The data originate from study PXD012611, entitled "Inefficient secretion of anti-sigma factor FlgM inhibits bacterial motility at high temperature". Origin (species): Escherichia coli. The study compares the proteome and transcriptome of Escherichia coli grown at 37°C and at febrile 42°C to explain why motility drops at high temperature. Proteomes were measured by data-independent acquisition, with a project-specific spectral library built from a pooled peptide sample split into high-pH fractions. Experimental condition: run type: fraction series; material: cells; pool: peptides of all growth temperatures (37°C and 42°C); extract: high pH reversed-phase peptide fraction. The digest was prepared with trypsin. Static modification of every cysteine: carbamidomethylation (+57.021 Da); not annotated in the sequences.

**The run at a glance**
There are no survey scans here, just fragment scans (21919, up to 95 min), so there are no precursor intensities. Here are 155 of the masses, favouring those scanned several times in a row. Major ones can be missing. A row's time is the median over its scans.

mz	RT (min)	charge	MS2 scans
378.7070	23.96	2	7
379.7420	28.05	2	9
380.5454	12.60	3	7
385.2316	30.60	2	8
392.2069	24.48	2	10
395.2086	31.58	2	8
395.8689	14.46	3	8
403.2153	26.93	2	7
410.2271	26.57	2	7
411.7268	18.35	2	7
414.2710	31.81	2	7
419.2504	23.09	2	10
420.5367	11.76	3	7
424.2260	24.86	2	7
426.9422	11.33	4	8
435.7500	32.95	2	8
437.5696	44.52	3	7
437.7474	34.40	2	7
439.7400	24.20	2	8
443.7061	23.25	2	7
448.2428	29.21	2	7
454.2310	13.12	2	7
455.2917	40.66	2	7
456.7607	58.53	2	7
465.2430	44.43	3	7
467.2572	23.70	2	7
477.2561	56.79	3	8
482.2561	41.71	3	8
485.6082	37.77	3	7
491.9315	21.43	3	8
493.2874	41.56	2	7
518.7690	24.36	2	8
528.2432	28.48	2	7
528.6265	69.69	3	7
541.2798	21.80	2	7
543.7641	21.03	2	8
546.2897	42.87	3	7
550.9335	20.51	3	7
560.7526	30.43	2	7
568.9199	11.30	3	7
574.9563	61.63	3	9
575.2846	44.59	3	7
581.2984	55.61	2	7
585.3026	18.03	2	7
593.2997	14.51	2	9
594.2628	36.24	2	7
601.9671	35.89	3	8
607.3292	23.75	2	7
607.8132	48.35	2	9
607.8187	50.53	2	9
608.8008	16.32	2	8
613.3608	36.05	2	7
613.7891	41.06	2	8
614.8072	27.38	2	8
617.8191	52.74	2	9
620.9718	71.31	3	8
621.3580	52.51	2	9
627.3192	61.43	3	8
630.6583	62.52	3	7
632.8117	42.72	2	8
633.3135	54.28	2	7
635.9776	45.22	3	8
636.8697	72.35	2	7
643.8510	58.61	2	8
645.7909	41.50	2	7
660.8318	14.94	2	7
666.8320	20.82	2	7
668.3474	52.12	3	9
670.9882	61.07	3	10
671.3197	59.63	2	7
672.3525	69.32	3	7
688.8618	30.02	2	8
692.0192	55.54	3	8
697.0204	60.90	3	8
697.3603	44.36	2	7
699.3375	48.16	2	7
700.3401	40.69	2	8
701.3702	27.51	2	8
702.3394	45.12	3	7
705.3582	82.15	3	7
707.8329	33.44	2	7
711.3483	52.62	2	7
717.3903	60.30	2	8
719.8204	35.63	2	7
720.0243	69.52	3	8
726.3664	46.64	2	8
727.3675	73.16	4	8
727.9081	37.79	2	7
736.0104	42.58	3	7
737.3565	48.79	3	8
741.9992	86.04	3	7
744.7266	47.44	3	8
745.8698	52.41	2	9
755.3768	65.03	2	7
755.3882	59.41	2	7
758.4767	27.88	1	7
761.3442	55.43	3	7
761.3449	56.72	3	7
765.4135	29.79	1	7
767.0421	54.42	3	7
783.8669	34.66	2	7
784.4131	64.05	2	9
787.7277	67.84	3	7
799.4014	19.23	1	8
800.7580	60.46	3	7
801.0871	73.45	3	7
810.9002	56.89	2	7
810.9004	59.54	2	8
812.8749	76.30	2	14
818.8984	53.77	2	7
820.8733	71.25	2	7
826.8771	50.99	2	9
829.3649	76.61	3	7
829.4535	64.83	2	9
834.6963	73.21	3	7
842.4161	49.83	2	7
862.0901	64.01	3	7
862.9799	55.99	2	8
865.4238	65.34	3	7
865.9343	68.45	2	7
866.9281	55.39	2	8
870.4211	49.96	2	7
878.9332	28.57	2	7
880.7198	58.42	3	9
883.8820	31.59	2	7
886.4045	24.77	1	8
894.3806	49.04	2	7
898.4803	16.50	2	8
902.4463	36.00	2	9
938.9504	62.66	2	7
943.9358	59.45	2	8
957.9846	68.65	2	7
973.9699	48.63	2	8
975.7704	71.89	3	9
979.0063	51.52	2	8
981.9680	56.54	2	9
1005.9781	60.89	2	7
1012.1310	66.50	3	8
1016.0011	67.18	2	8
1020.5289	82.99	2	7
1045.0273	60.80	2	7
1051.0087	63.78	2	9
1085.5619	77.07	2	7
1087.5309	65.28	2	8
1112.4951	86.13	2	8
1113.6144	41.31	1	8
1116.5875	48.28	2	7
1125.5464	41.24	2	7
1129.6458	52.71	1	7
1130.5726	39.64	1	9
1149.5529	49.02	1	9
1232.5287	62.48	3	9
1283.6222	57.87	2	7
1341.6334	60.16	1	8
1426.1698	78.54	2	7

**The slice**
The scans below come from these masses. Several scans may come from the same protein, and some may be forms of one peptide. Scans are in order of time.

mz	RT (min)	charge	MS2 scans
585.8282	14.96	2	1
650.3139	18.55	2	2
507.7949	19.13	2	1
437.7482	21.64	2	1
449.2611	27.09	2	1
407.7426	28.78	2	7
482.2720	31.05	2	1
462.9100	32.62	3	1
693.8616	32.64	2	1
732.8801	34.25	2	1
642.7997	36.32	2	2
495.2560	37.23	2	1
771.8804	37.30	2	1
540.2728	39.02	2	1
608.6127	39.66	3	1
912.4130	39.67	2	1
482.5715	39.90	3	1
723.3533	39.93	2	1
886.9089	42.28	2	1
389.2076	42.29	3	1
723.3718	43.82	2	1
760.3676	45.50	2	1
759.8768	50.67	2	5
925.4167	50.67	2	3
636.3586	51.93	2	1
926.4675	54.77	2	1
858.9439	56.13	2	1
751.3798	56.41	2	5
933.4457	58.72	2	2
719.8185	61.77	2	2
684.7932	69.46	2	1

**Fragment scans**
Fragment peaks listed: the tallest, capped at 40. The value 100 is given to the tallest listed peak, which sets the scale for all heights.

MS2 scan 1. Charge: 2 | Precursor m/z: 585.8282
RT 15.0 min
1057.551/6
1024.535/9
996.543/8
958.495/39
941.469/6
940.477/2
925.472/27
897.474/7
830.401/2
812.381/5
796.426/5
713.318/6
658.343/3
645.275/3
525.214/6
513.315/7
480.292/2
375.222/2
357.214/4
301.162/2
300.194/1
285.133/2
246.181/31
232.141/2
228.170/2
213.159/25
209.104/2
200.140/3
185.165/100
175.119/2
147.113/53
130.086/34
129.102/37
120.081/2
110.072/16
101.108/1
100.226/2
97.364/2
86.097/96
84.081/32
Identified fragments: 147.113 (y1 +K); 246.181 (y2 +V); 375.222 (y3 +E); 658.343 (y6 +PGE); 958.495 (y9 +SGR); 1057.551 (y10 +V); 213.159 (b2 +LV); 300.194 (b3 +S); 357.214 (b4 +G); 513.315 (b5 +R); 796.426 (b8 +PGE); 925.472 (b9 +E); 1024.535 (b10 +V); 129.102 (y1-H2O); 130.086 (y1-NH3); 228.170 (y2-H2O); 940.477 (y9-H2O); 941.469 (y9-NH3); 185.165 (a2); 897.474 (a9); 996.543 (a10); 301.162 (SGR internal); 84.081 (imm. K-NH3); 86.097 (imm. L/I); 101.108 (imm. K)
Match: LVSGRPGEEVK
Confidence: 0.99
Close rivals: none
Protein: AMP nucleosidase (amn, P0AE13)

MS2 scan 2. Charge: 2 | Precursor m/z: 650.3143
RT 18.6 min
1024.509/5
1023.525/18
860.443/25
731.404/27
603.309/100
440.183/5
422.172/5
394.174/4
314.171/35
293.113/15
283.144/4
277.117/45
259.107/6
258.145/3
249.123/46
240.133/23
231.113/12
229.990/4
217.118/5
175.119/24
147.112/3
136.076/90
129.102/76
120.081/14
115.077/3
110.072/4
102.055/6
Identified fragments: 175.119 (y1 +R); 603.309 (y5); 731.404 (y6 +K); 860.443 (y7 +E); 1023.525 (y8 +Y); 277.117 (b2 +EF); 440.183 (b3 +Y); 259.107 (b2-H2O); 422.172 (b3-H2O); 102.055 (a1); 249.123 (a2); 240.133 (EK-H2O internal); 258.145 (EK internal); 293.113 (YE internal); 120.081 (imm. F); 136.076 (imm. Y)
Match: EFYEKPTTER
Confidence: 0.99
Close rivals: none
Protein: Small ribosomal subunit protein bS21 (rpsU, P68681)

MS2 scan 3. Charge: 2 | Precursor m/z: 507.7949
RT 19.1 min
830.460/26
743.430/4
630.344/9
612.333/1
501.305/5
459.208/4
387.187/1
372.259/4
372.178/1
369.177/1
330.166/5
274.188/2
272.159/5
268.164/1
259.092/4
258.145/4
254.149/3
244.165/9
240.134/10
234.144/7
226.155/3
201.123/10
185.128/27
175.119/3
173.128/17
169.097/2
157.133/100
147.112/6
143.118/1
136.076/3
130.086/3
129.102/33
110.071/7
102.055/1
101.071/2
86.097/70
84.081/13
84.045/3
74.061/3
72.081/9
Identified fragments: 147.112 (y1 +K); 244.165 (y2 +P); 372.259 (y3 +K); 501.305 (y4 +E); 630.344 (y5 +E); 743.430 (y6 +L); 830.460 (y7 +S); 185.128 (b2 +AI); 272.159 (b3 +S); 129.102 (y1-H2O); 130.086 (y1-NH3); 226.155 (y2-H2O); 612.333 (y5-H2O); 254.149 (b3-H2O); 157.133 (a2); 173.128 (IS-CO internal); 201.123 (IS internal); 240.134 (EK-H2O internal); 258.145 (EK internal); 259.092 (EE internal); 330.166 (SLE internal); 369.177 (EEK-H2O internal); 372.178 (LEE internal); 387.187 (EEK internal); 459.208 (SLEE internal); 84.045 (imm. E-H2O); 84.081 (imm. K-NH3); 86.097 (imm. L/I); 102.055 (imm. E)
Match: AISLEEKPK
Confidence: 0.99
Close rivals: none
Protein: Glucose-1-phosphate thymidylyltransferase 2 (rffH, P61887)

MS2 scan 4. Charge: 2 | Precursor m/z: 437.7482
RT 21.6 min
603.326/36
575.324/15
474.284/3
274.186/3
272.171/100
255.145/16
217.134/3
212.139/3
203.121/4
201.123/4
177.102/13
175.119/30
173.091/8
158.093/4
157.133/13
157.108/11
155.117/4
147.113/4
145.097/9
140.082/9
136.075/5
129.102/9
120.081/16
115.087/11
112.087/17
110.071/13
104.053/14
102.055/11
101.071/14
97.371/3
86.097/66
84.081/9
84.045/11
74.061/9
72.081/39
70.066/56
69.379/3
Identified fragments: 175.119 (y1 +R); 272.171 (y2 +P); 474.284 (b4); 603.326 (b5 +E); 157.108 (y1-H2O); 158.093 (y1-NH3); 255.145 (y2-NH3); 70.066 (imm. P); 84.045 (imm. E-H2O); 86.097 (imm. L/I); 102.055 (imm. E); 112.087 (imm. R-NH3); 120.081 (imm. F)
Match: RFGIEPR
Confidence: 0.95
Close rivals: none
Protein: NADP-dependent malic enzyme (maeB, P76558)

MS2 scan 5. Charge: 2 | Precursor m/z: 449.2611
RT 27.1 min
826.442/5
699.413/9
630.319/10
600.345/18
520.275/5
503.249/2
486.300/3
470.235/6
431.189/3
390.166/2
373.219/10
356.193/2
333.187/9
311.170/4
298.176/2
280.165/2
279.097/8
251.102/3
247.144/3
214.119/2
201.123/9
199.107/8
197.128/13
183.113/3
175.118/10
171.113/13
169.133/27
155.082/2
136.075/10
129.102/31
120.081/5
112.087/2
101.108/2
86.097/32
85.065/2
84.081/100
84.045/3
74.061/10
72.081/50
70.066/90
Identified fragments: 175.118 (y1 +R); 373.219 (y3 +PT); 486.300 (y4 +L); 600.345 (y5 +N); 699.413 (y6 +V); 199.107 (b2 +TP); 298.176 (b3 +V); 356.193 (y3-NH3); 280.165 (b3-H2O); 74.061 (a1); 171.113 (a2); 169.133 (PV-CO internal); 197.128 (PV internal); 214.119 (VN internal); 311.170 (PVN internal); 70.066 (imm. P); 72.081 (imm. V); 86.097 (imm. L/I); 112.087 (imm. R-NH3)
Match: TPVNLPTR
Confidence: 0.99
Close rivals: none
Protein: Probable zinc protease PqqL (pqqL, P31828)

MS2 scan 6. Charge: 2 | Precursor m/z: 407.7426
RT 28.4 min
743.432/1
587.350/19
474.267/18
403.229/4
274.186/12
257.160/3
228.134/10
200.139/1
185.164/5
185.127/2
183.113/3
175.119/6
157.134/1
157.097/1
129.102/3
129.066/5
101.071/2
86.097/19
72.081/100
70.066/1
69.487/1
Identified fragments: 175.119 (y1 +R); 274.186 (y2 +V); 403.229 (y3 +E); 474.267 (y4 +A); 587.350 (y5 +L); 743.432 (y7 +GV); 129.066 (b2 +AG); 228.134 (b3 +V); 257.160 (y2-NH3); 101.071 (a2); 200.139 (a3); 129.102 (GV-CO internal); 157.097 (GV internal); 157.134 (LA-CO internal); 185.127 (LA internal); 72.081 (imm. V); 86.097 (imm. L/I)
Match: AGVLAEVR
Confidence: 0.99
Close rivals: none
Protein: Small ribosomal subunit protein bS21 (rpsU, P68681)

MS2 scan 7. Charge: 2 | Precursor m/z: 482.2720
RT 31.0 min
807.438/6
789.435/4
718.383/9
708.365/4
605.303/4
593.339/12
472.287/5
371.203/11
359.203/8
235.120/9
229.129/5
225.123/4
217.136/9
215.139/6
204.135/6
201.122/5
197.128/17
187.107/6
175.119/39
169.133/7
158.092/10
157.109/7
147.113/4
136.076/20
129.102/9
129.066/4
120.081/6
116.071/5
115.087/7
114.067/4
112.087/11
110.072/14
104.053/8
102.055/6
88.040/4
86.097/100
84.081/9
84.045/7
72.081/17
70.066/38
Identified fragments: 175.119 (y1 +R); 593.339 (y5); 708.365 (y6 +D); 807.438 (y7 +V); 371.203 (b3 +RVD); 605.303 (b5 +FS); 718.383 (b6 +L); 789.435 (b7 +A); 157.109 (y1-H2O); 158.092 (y1-NH3); 229.129 (y2-NH3); 201.122 (SL internal); 72.081 (imm. V); 86.097 (imm. L/I); 88.040 (imm. D); 112.087 (imm. R-NH3); 120.081 (imm. F)
Match: RVDFSLAR
Confidence: 0.99
Close rivals: none
Protein: AMP nucleosidase (amn, P0AE13)

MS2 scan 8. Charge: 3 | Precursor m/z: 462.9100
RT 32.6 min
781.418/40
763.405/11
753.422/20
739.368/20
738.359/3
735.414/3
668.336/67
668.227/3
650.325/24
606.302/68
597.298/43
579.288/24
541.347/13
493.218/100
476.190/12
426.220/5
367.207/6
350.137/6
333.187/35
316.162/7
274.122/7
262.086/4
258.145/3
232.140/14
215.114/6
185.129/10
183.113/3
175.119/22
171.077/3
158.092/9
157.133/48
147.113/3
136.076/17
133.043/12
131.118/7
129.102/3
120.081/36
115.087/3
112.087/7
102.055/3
Identified fragments: 175.119 (y1 +R); 232.140 (y2 +G); 333.187 (y3 +T); 493.218 (y4 +C); 606.302 (y5 +I); 597.298 (b5); 668.336 (b6 +A); 781.418 (b7 +I); 158.092 (y1-NH3); 215.114 (y2-NH3); 316.162 (y3-NH3); 476.190 (y4-NH3); 367.207 (b3-H2O); 579.288 (b5-H2O); 650.325 (b6-H2O); 763.405 (b7-H2O); 102.055 (a1); 753.422 (a7); 157.133 (AI-CO internal); 185.129 (AI internal); 262.086 (CT internal); 274.122 (IC internal); 112.087 (imm. R-NH3); 133.043 (imm. C(cam))
Match: EVRPDAIICTGR
Confidence: 0.99
Close rivals: none
Protein: NADP-dependent malic enzyme (maeB, P76558)

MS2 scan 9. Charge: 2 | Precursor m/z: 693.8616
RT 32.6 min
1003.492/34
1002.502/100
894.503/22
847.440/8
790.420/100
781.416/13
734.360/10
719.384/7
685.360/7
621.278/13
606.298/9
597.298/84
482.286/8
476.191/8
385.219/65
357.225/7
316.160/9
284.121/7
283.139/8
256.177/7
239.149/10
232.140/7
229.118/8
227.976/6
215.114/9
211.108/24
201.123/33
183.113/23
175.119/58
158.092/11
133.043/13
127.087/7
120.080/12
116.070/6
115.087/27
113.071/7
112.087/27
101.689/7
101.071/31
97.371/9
Same neutral mass as scan 8, at another charge and at about the same time. The peaks in common include scan 8's b5, b7, y1, y2 and y5.
Identified fragments: 175.119 (y1 +R); 232.140 (y2 +G); 606.298 (y5 +ICT); 719.384 (y6 +I); 790.420 (y7 +A); 1002.502 (y9 +PD); 229.118 (b2 +EV); 385.219 (b3 +R); 597.298 (b5 +PD); 781.416 (b7 +AI); 894.503 (b8 +I); 158.092 (y1-NH3); 215.114 (y2-NH3); 316.160 (y3-NH3); 476.191 (y4-NH3); 211.108 (b2-H2O); 201.123 (a2); 357.225 (a3); 256.177 (VR internal); 284.121 (PDA internal); 112.087 (imm. R-NH3); 133.043 (imm. C(cam))
Match: EVRPDAIICTGR
Confidence: 0.99
Close rivals: none
Protein: NADP-dependent malic enzyme (maeB, P76558)

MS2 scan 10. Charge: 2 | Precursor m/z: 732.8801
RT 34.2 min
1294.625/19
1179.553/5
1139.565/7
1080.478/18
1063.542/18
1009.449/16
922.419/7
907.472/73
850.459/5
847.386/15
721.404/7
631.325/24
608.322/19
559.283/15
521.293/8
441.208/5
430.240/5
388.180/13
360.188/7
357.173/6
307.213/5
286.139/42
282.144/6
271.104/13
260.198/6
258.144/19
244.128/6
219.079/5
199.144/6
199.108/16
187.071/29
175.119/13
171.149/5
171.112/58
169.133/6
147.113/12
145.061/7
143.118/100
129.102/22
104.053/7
Identified fragments: 147.113 (y1 +K); 260.198 (y2 +L); 521.293 (y5 +SSS); 608.322 (y6 +S); 721.404 (y7 +L); 850.459 (y8 +E); 907.472 (y9 +G); 1063.542 (y11 +GV); 1294.625 (y14 +SGS); 171.112 (b2 +AV); 258.144 (b3 +S); 129.102 (y1-H2O); 441.208 (b6-H2O); 143.118 (a2); 145.061 (SG internal); 187.071 (GE internal); 244.128 (VSG internal); 286.139 (VGE internal)
Match: AVSGSGVGELSSSSLK
Confidence: 0.99
Close rivals: none
Protein: Probable zinc protease PqqL (pqqL, P31828)

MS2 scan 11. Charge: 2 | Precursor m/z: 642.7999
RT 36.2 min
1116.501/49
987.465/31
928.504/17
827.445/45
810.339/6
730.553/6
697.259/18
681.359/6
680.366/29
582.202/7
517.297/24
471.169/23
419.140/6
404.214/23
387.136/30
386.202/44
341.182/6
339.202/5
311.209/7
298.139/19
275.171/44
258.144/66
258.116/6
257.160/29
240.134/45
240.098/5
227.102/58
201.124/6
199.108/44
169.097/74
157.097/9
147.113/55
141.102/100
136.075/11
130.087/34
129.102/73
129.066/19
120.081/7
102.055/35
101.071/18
Identified fragments: 147.113 (y1 +K); 275.171 (y2 +Q); 404.214 (y3 +E); 517.297 (y4 +I); 680.366 (y5 +Y); 987.465 (y7 +CF); 1116.501 (y8 +E); 169.097 (b2 +AP); 298.139 (b3 +E); 129.102 (y1-H2O); 130.087 (y1-NH3); 257.160 (y2-H2O); 258.144 (y2-NH3); 386.202 (y3-H2O); 141.102 (a2); 199.108 (PE-CO internal); 227.102 (PE internal); 471.169 (CFY internal); 697.259 (PECFY internal); 101.071 (imm. Q); 102.055 (imm. E); 120.081 (imm. F); 136.075 (imm. Y)
Match: APECFYIEQK
Confidence: 0.99
Close rivals: none
Protein: NADP-dependent malic enzyme (maeB, P76558)

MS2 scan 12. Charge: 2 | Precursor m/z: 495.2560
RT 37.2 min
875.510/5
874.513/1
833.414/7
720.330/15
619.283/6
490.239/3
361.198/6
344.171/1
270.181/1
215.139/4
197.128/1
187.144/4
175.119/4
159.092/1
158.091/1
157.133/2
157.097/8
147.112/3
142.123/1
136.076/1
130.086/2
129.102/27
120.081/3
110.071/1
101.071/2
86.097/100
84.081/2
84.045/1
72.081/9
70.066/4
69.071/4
Identified fragments: 175.119 (y1 +R); 361.198 (y2 +W); 490.239 (y3 +E); 619.283 (y4 +E); 720.330 (y5 +T); 833.414 (y6 +I); 157.097 (b2 +GV); 270.181 (b3 +I); 158.091 (y1-NH3); 344.171 (y2-NH3); 129.102 (a2); 187.144 (IT-CO internal); 197.128 (IT-H2O internal); 215.139 (IT internal); 72.081 (imm. V); 84.045 (imm. E-H2O); 86.097 (imm. L/I); 159.092 (imm. W)
Match: GVITEEWR
Confidence: 0.99
Close rivals: none
Protein: Probable zinc protease PqqL (pqqL, P31828)

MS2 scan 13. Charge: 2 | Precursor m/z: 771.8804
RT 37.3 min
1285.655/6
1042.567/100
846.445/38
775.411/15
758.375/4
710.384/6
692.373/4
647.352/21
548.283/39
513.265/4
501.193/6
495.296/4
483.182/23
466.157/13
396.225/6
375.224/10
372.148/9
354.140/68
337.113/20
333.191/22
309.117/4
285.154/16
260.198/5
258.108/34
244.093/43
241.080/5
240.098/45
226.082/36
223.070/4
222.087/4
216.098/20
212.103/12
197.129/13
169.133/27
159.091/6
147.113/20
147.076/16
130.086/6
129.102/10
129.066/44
Identified fragments: 147.113 (y1 +K); 333.191 (y2 +W); 548.283 (y4 +SQ); 647.352 (y5 +V); 775.411 (y6 +Q); 846.445 (y7 +A); 1042.567 (y9 +PV); 1285.655 (y11 +NE); 258.108 (b2 +EQ); 372.148 (b3 +N); 501.193 (b4 +E); 129.102 (y1-H2O); 130.086 (y1-NH3); 758.375 (y6-NH3); 240.098 (b2-H2O); 241.080 (b2-NH3); 354.140 (b3-H2O); 483.182 (b4-H2O); 169.133 (PV-CO internal); 197.129 (PV internal); 216.098 (SQ internal); 226.082 (NE-H2O internal); 244.093 (NE internal); 396.225 (PVAQ internal); 495.296 (PVAQV internal); 159.091 (imm. W)
Match: EQNEPVAQVSQWK
Confidence: 0.99
Close rivals: none
Protein: Probable zinc protease PqqL (pqqL, P31828)

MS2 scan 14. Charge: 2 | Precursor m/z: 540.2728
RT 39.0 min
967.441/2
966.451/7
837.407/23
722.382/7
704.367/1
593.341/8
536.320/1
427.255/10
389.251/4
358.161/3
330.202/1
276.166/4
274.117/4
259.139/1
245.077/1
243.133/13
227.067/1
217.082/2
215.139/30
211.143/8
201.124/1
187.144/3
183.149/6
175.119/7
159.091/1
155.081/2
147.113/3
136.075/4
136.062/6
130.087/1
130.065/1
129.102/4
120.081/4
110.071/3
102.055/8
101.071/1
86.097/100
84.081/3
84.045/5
Identified fragments: 175.119 (y1 +R); 276.166 (y2 +T); 389.251 (y3 +L); 536.320 (y4 +F); 593.341 (y5 +G); 722.382 (y6 +E); 837.407 (y7 +D); 966.451 (y8 +E); 243.133 (b2 +LE); 358.161 (b3 +D); 259.139 (y2-NH3); 704.367 (y6-H2O); 215.139 (a2); 217.082 (ED-CO internal); 227.067 (ED-H2O internal); 245.077 (ED internal); 84.045 (imm. E-H2O); 86.097 (imm. L/I); 102.055 (imm. E); 120.081 (imm. F)
Match: LEDEGFLTR
Confidence: 0.99
Close rivals: none
Protein: Uncharacterized HTH-type transcriptional regulator YdjF (ydjF, P77721)

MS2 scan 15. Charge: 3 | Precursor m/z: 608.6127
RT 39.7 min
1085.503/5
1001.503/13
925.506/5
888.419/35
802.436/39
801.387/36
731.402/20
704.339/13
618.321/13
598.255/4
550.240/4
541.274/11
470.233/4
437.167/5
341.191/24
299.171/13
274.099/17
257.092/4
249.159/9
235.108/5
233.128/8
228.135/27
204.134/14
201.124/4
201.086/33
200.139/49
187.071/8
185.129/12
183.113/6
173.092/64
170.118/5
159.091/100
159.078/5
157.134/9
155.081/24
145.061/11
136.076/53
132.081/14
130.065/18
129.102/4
Identified fragments: 204.134 (y2 +GK); 341.191 (y3 +H); 470.233 (y4 +E); 541.274 (y5 +A); 704.339 (y6 +Y); 801.387 (y7 +P); 888.419 (y8 +S); 1001.503 (y9 +I); 201.086 (b2 +AE); 129.102 (y1-H2O); 173.092 (a2); 145.061 (SG internal); 159.078 (GE-CO internal); 183.113 (IS-H2O internal); 187.071 (GE internal); 201.124 (IS internal); 235.108 (YA internal); 437.167 (SGEY internal); 136.076 (imm. Y); 159.091 (imm. W)
Match: AEWSGEYISPYAEHGK
Confidence: 0.99
Close rivals: none
Protein: Met repressor (metJ, P0A8U8)

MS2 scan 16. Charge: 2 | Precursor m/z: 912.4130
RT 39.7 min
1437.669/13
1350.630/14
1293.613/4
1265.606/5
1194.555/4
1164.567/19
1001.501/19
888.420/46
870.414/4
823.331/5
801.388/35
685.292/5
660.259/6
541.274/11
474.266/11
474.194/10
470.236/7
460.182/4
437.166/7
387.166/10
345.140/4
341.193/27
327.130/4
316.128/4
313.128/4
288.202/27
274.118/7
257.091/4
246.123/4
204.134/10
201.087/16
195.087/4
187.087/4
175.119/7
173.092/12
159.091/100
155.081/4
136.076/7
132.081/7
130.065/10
The same neutral mass as scan 15, at another charge and at about the same time. Shared peaks include that scan's b2, y2, y3, y4, y5, y7, y8 and y9.
Identified fragments: 204.134 (y2 +GK); 341.193 (y3 +H); 470.236 (y4 +E); 541.274 (y5 +A); 801.388 (y7 +PY); 888.420 (y8 +S); 1001.501 (y9 +I); 1164.567 (y10 +Y); 1293.613 (y11 +E); 1350.630 (y12 +G); 1437.669 (y13 +S); 201.087 (b2 +AE); 387.166 (b3 +W); 474.194 (b4 +S); 660.259 (b6 +GE); 823.331 (b7 +Y); 870.414 (y8-H2O); 173.092 (a2); 195.087 (HG internal); 246.123 (WS-CO internal); 274.118 (WS internal); 316.128 (EW internal); 437.166 (SGEY internal); 460.182 (EWSG internal); 136.076 (imm. Y); 159.091 (imm. W)
Match: AEWSGEYISPYAEHGK
Confidence: 0.99
Close rivals: none
Protein: Met repressor (metJ, P0A8U8)

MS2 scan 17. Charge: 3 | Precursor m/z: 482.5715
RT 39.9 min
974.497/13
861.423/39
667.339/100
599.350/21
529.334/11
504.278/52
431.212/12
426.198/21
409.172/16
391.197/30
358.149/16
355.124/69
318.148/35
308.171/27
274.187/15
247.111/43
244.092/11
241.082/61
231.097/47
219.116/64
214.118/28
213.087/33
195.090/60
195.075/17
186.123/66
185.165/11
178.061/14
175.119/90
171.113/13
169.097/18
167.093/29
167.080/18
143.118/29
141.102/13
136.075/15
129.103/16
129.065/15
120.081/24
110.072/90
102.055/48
Identified fragments: 175.119 (y1 +R); 391.197 (y3 +TD); 504.278 (y4 +I); 667.339 (y5 +Y); 861.423 (y7 +GH); 431.212 (y7++); 974.497 (y8 +I); 241.082 (b2-H2O); 355.124 (b3-H2O); 102.055 (a1); 231.097 (a2); 143.118 (IG-CO internal); 171.113 (IG internal); 186.123 (NV-CO internal); 214.118 (NV internal); 244.092 (EN internal); 308.171 (IGH internal); 358.149 (GHY internal); 110.072 (imm. H); 136.075 (imm. Y)
Match: EENVIGHYITDR
Confidence: 0.99
Close rivals: none
Protein: Oxidoreductase YdhF (ydhF, P76187)

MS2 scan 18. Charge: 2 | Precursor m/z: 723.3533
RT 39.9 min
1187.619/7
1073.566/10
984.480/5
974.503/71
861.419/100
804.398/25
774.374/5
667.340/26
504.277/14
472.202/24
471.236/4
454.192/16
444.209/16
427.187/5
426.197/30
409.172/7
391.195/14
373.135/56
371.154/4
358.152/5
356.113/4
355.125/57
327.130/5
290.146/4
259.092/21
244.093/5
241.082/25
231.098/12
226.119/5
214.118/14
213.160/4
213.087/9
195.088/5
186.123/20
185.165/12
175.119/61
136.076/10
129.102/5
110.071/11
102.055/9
The same neutral mass as scan 17, at another charge and at about the same time. Recurring here: scan 17's y1, y3, y4, y5, y7 and y8.
Identified fragments: 175.119 (y1 +R); 290.146 (y2 +D); 391.195 (y3 +T); 504.277 (y4 +I); 667.340 (y5 +Y); 804.398 (y6 +H); 861.419 (y7 +G); 974.503 (y8 +I); 1073.566 (y9 +V); 1187.619 (y10 +N); 259.092 (b2 +EE); 373.135 (b3 +N); 472.202 (b4 +V); 241.082 (b2-H2O); 355.125 (b3-H2O); 454.192 (b4-H2O); 102.055 (a1); 231.098 (a2); 444.209 (a4); 185.165 (VI-CO internal); 186.123 (NV-CO internal); 195.088 (GH internal); 213.160 (VI internal); 214.118 (NV internal); 244.093 (EN internal); 358.152 (GHY internal); 471.236 (IGHY internal); 110.071 (imm. H); 136.076 (imm. Y)
Match: EENVIGHYITDR
Confidence: 0.99
Close rivals: none
Protein: Oxidoreductase YdhF (ydhF, P76187)

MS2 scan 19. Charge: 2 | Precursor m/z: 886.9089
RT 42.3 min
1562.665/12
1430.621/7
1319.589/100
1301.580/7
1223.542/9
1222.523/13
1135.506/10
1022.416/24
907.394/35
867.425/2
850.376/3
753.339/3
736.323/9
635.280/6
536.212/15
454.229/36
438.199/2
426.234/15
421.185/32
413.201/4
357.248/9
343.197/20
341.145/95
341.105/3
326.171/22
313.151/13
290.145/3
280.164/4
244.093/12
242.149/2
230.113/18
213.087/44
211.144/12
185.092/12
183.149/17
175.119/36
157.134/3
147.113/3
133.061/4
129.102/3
Identified fragments: 175.119 (y1 +R); 290.145 (y2 +D); 421.185 (y3 +M); 536.212 (y4 +D); 635.280 (y5 +V); 736.323 (y6 +T); 850.376 (y7 +N); 907.394 (y8 +G); 1022.416 (y9 +D); 1135.506 (y10 +L); 1222.523 (y11 +S); 1319.589 (y12 +P); 1562.665 (y14 +DQ); 211.144 (b2 +IP); 326.171 (b3 +D); 454.229 (b4 +Q); 1301.580 (y12-H2O); 1430.621 (y13-NH3); 183.149 (a2); 426.234 (a4); 185.092 (PS internal); 213.087 (PD internal); 244.093 (DQ internal); 313.151 (QPS internal); 341.145 (PDQ internal); 413.201 (PSLD internal); 438.199 (PDQP internal)
Match: IPDQPSLDGNTVDMDR
Confidence: 0.99
Close rivals: none
Protein: Flagellar basal body rod protein FlgB (flgB, P0ABW9)

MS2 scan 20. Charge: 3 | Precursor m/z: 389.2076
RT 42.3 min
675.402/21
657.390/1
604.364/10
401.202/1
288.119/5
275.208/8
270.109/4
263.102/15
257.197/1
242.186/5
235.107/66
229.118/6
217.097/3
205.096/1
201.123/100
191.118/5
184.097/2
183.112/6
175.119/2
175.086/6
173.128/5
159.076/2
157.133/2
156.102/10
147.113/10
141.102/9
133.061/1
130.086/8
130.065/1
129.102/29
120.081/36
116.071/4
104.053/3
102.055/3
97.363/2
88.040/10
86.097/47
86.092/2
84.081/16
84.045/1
Identified fragments: 147.113 (y1 +K); 275.208 (y2 +K); 604.364 (y5 +SEL); 675.402 (y6 +A); 229.118 (b2 +DI); 129.102 (y1-H2O); 130.086 (y1-NH3); 257.197 (y2-H2O); 657.390 (y6-H2O); 88.040 (a1); 201.123 (a2); 159.076 (AS internal); 235.107 (DF-CO internal); 242.186 (LK internal); 263.102 (DF internal); 270.109 (ASE-H2O internal); 288.119 (ASE internal); 401.202 (ASEL internal); 84.045 (imm. E-H2O); 84.081 (imm. K-NH3); 86.097 (imm. L/I); 102.055 (imm. E); 120.081 (imm. F)
Match: DIDFASELKK
Confidence: 0.99
Close rivals: none
Protein: Flagellar basal body rod protein FlgB (flgB, P0ABW9)

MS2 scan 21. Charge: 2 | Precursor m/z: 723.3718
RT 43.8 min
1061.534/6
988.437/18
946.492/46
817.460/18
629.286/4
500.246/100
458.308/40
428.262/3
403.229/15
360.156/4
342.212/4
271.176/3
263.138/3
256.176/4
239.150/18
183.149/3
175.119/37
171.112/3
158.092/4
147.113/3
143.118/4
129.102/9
Identified fragments: 175.119 (y1 +R); 458.308 (y4 +VAL); 817.460 (y7 +PFD); 946.492 (y8 +E); 1061.534 (y9 +N(deam)); 256.176 (b2 +VR); 500.246 (b4 +EN(deam)); 629.286 (b5 +E); 988.437 (b8 +PFD); 158.092 (y1-NH3); 271.176 (y2-NH3); 342.212 (y3-NH3); 239.150 (b2-NH3); 143.118 (VA-CO internal); 171.112 (VA internal); 360.156 (PFD internal)
Match: VREN(deam)EPFDVALR
Confidence: 0.99
Close rivals: none
Protein: Small ribosomal subunit protein bS21 (rpsU, P68681)

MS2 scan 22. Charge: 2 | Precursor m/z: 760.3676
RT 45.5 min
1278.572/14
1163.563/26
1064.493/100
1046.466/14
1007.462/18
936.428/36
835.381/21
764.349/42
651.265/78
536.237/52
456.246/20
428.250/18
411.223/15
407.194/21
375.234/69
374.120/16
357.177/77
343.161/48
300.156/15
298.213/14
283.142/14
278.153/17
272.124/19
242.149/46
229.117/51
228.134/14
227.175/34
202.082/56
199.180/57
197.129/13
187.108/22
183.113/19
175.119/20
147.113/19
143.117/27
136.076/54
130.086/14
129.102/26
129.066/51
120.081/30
Identified fragments: 147.113 (y1 +K); 278.153 (y2 +M); 407.194 (y3 +E); 536.237 (y4 +E); 651.265 (y5 +N(deam)); 764.349 (y6 +I); 835.381 (y7 +A); 936.428 (y8 +T); 1007.462 (y9 +A); 1064.493 (y10 +G); 1163.563 (y11 +V); 129.066 (b2 +GA); 242.149 (b3 +L); 357.177 (b4 +D); 456.246 (b5 +V); 129.102 (y1-H2O); 130.086 (y1-NH3); 428.250 (a5); 228.134 (VGA internal); 229.117 (LD internal); 272.124 (DVG internal); 300.156 (ALD internal); 343.161 (DVGA internal); 374.120 (N(deam)EE internal)
Match: GALDVGATAIN(deam)EEMK
Confidence: 0.99
Close rivals: none
Protein: NADP-dependent malic enzyme (maeB, P76558)

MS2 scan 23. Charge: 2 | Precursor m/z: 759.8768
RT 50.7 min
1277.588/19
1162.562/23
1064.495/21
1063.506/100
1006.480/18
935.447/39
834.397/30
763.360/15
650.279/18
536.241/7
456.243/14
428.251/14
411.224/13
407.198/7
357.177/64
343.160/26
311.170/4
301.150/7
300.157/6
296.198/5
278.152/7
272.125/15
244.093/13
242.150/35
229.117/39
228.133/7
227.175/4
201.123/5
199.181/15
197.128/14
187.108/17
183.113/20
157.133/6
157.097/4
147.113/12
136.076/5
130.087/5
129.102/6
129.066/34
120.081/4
Compared with scan 22, the neutral mass is about 0.98 Da lighter. Recurring here: that scan's b2, b3, b4, b5, y1, y2, y3 and y4. Moved by the same mass: scan 22's y5 to 650.279, y6 to 763.360, y7 to 834.397, y8 to 935.447, y9 to 1006.480.
Identified fragments: 147.113 (y1 +K); 278.152 (y2 +M); 407.198 (y3 +E); 536.241 (y4 +E); 650.279 (y5 +N); 763.360 (y6 +I); 834.397 (y7 +A); 935.447 (y8 +T); 1006.480 (y9 +A); 1063.506 (y10 +G); 1162.562 (y11 +V); 1277.588 (y12 +D); 129.066 (b2 +GA); 242.150 (b3 +L); 357.177 (b4 +D); 456.243 (b5 +V); 129.102 (y1-H2O); 130.087 (y1-NH3); 428.251 (a5); 157.097 (VG internal); 201.123 (LD-CO internal); 228.133 (IN internal); 229.117 (LD internal); 244.093 (NE internal); 272.125 (DVG internal); 300.157 (ALD internal); 301.150 (GATA internal); 343.160 (DVGA internal)
Match: GALDVGATAINEEMK
Confidence: 0.99
Close rivals: none
Protein: NADP-dependent malic enzyme (maeB, P76558)

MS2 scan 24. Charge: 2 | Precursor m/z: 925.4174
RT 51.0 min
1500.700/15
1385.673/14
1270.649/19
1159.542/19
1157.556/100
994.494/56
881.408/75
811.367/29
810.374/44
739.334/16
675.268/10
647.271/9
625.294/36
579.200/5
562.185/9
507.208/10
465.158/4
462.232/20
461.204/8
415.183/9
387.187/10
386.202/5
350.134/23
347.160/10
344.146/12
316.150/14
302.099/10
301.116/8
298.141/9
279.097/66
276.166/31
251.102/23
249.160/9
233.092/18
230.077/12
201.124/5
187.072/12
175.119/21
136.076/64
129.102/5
Identified fragments: none
Match: no peptide assigned

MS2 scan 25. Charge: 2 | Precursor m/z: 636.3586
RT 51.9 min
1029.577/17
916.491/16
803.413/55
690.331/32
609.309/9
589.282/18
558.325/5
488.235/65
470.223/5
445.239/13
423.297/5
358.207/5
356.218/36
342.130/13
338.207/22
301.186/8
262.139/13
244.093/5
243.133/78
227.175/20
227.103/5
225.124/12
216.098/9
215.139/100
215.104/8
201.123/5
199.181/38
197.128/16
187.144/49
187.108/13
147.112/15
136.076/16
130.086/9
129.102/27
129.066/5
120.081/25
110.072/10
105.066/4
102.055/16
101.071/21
Identified fragments: 147.112 (y1 +K); 262.139 (y2 +D); 488.235 (y4 +PE); 589.282 (y5 +T); 690.331 (y6 +T); 803.413 (y7 +I); 916.491 (y8 +I); 1029.577 (y9 +L); 243.133 (b2 +EI); 356.218 (b3 +L); 129.102 (y1-H2O); 130.086 (y1-NH3); 470.223 (y4-H2O); 225.124 (b2-H2O); 338.207 (b3-H2O); 102.055 (a1); 215.139 (a2); 199.181 (IL-CO internal); 227.103 (PE internal); 227.175 (IL internal); 342.130 (PED internal)
Match: EILIITTPEDK
Confidence: 0.99
Close rivals: none
Protein: Glucose-1-phosphate thymidylyltransferase 2 (rffH, P61887)
Probably co-isolated: QDLVYEKEDLLISGPGK, 3+, precursor 635.34. Ions: 244.093 (b2); 301.186 (y3); 358.207 (y4); 445.239 (y5); 558.325 (y6)

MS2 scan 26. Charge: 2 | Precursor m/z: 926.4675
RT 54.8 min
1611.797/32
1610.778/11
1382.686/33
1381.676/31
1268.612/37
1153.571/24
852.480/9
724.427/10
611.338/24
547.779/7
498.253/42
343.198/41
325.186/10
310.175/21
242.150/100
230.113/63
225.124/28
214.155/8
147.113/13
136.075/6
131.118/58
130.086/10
Identified fragments: 147.113 (y1 +K); 310.175 (y2 +Y); 498.253 (y4 +ST); 611.338 (y5 +L); 724.427 (y6 +L); 852.480 (y7 +Q); 1153.571 (y10 +ADD); 1268.612 (y11 +D); 1381.676 (y12 +L); 1610.778 (y14 +TQ); 242.150 (b2 +IQ); 343.198 (b3 +T); 130.086 (y1-NH3); 225.124 (b2-NH3); 325.186 (b3-H2O); 214.155 (a2); 230.113 (QT internal); 136.075 (imm. Y); 1382.686 (y12 isotope)
Match: IQTQLDADDQLLSTYK
Confidence: 0.99
Close rivals: none
Protein: FAD:protein FMN transferase (apbE, P0AB86)

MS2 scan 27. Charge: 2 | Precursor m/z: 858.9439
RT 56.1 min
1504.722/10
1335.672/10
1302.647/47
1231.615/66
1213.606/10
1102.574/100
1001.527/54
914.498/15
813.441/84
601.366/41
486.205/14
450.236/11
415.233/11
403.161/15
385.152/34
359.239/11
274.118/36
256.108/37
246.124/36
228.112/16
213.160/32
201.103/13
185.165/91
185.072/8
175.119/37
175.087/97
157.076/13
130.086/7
Identified fragments: 175.119 (y1 +R); 1001.527 (y9); 1102.574 (y10 +T); 1231.615 (y11 +E); 1302.647 (y12 +A); 415.233 (b4); 1213.606 (y11-H2O)
Match: IGMLAETDIVEAVAER
Confidence: 0.90
Close rivals: none
Protein: Hydroxymethylpyrimidine/phosphomethylpyrimidine kinase (thiD, P76422)

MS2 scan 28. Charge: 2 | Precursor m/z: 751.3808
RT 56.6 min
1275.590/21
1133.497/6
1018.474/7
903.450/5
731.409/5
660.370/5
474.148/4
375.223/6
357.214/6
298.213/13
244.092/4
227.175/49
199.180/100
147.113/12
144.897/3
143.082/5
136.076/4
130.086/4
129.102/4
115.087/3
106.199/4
Identified fragments: none
Match: unknown

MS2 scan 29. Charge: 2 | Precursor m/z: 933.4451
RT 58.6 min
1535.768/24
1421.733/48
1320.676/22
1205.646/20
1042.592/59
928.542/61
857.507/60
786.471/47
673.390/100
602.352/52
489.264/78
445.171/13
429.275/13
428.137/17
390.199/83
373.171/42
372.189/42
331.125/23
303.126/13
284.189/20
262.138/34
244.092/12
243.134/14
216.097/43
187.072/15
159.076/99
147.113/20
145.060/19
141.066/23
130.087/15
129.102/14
Identified fragments: 147.113 (y1 +K); 262.138 (y2 +D); 390.199 (y3 +Q); 489.264 (y4 +V); 602.352 (y5 +L); 673.390 (y6 +A); 786.471 (y7 +I); 857.507 (y8 +A); 928.542 (y9 +A); 1042.592 (y10 +N); 1205.646 (y11 +Y); 1320.676 (y12 +D); 1421.733 (y13 +T); 1535.768 (y14 +N); 145.060 (b2 +SG); 331.125 (b4 +DA); 445.171 (b5 +N); 129.102 (y1-H2O); 130.087 (y1-NH3); 372.189 (y3-H2O); 373.171 (y3-NH3); 428.137 (b5-NH3); 159.076 (DA-CO internal); 187.072 (DA internal); 216.097 (NT internal); 244.092 (QD internal)
Match: SGDANTDYNAAIALVQDK
Confidence: 0.99
Close rivals: none
Protein: Cell division coordinator CpoB (cpoB, P45955) (or a close relative)

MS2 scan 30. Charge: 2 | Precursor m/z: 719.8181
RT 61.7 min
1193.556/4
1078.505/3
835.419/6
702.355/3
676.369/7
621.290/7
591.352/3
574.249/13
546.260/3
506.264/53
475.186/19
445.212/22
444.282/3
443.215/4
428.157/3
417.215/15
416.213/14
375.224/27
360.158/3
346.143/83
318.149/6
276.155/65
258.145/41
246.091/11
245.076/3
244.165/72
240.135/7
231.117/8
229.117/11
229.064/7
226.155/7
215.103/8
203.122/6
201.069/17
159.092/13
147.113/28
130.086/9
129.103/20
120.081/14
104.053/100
Identified fragments: none
Match: unassigned

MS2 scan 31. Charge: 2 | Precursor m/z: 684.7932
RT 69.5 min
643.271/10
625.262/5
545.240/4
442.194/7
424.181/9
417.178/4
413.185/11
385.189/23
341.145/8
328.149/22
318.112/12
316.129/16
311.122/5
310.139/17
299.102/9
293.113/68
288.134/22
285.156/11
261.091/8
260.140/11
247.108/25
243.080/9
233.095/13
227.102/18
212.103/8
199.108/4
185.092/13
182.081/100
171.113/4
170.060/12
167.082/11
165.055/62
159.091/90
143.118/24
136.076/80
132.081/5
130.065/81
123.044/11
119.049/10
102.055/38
Identified fragments: 182.081 (y1 +Y); 311.122 (y2 +E); 261.091 (b2 +EM); 318.112 (b3 +G); 545.240 (b5 +IN); 293.113 (y2-H2O); 243.080 (b2-H2O); 413.185 (b4-H2O); 625.262 (b6-NH3); 102.055 (a1); 233.095 (a2); 143.118 (GI-CO internal); 171.113 (GI internal); 199.108 (PE-CO internal); 212.103 (NP internal); 227.102 (PE internal); 260.140 (TW-CO internal); 285.156 (GIN internal); 288.134 (TW internal); 310.139 (PET-H2O internal); 316.129 (WE internal); 328.149 (PET internal); 341.145 (NPE internal); 417.178 (ETW internal); 442.194 (NPET internal); 643.271 (PETWE internal); 136.076 (imm. Y); 159.091 (imm. W)
Match: EMGINPETWEY
Confidence: 0.99
Close rivals: none
Protein: Met repressor (metJ, P0A8U8)

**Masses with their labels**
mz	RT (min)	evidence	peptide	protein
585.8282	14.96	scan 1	LVSGRPGEEVK	amn
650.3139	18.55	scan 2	EFYEKPTTER	rpsU
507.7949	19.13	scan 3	AISLEEKPK	rffH
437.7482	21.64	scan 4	RFGIEPR	maeB
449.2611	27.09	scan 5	TPVNLPTR	pqqL
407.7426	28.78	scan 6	AGVLAEVR	rpsU
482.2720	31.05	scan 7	RVDFSLAR	amn
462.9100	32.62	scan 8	EVRPDAIICTGR	maeB
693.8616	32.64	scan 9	EVRPDAIICTGR	maeB
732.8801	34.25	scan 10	AVSGSGVGELSSSSLK	pqqL
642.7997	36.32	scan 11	APECFYIEQK	maeB
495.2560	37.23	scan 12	GVITEEWR	pqqL
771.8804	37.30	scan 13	EQNEPVAQVSQWK	pqqL
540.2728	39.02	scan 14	LEDEGFLTR	ydjF
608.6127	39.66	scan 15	AEWSGEYISPYAEHGK	metJ
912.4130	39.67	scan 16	AEWSGEYISPYAEHGK	metJ
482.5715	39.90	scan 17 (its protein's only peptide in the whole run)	EENVIGHYITDR	ydhF (rests on one peptide)
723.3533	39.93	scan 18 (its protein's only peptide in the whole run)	EENVIGHYITDR	ydhF (rests on one peptide)
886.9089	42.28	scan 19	IPDQPSLDGNTVDMDR	flgB
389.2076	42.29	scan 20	DIDFASELKK	flgB
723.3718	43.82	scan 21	VREN(deam)EPFDVALR	rpsU
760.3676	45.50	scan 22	GALDVGATAIN(deam)EEMK	maeB
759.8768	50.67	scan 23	GALDVGATAINEEMK	maeB
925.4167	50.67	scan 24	unlabelled	-
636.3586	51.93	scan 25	EILIITTPEDK	rffH
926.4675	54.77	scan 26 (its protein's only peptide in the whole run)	IQTQLDADDQLLSTYK	apbE (rests on one peptide)
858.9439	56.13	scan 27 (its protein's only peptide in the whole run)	IGMLAETDIVEAVAER	thiD (rests on one peptide)
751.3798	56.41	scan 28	unlabelled	-
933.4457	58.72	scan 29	SGDANTDYNAAIALVQDK	cpoB (or a close relative)
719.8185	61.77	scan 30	unlabelled	-
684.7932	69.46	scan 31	EMGINPETWEY	metJ

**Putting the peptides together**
- Scans 1 and 7: 2 peptides of AMP nucleosidase (amn, P0AE13). These scans cover residues 178-185 and 357-367 of its 484 residues.
- Scans 2, 6 and 21: 3 peptides of Small ribosomal subunit protein bS21 (rpsU, P68681). These scans cover residues 6-17, 26-33 and 36-45 of its 71 residues.
- Scans 3 and 25: 2 peptides of Glucose-1-phosphate thymidylyltransferase 2 (rffH, P61887). These scans cover residues 48-58 and 154-162 of its 293 residues.
- Scans 4, 8, 9, 11, 22 and 23: 4 peptides of NADP-dependent malic enzyme (maeB, P76558). These scans cover residues 140-149, 300-311, 330-344 and 622-628 of its 759 residues.
- Scans 5, 10, 12 and 13: 4 peptides of Probable zinc protease PqqL (pqqL, P31828). These scans cover residues 162-169, 571-586, 753-765 and 771-778 of its 931 residues.
- Scans 15, 16 and 31: 2 peptides of Met repressor (metJ, P0A8U8). These scans cover residues 2-17 and 95-105 of its 105 residues.
- Scans 19 and 20: 2 peptides of Flagellar basal body rod protein FlgB (flgB, P0ABW9). These scans cover residues 42-51 and 89-104 of its 138 residues.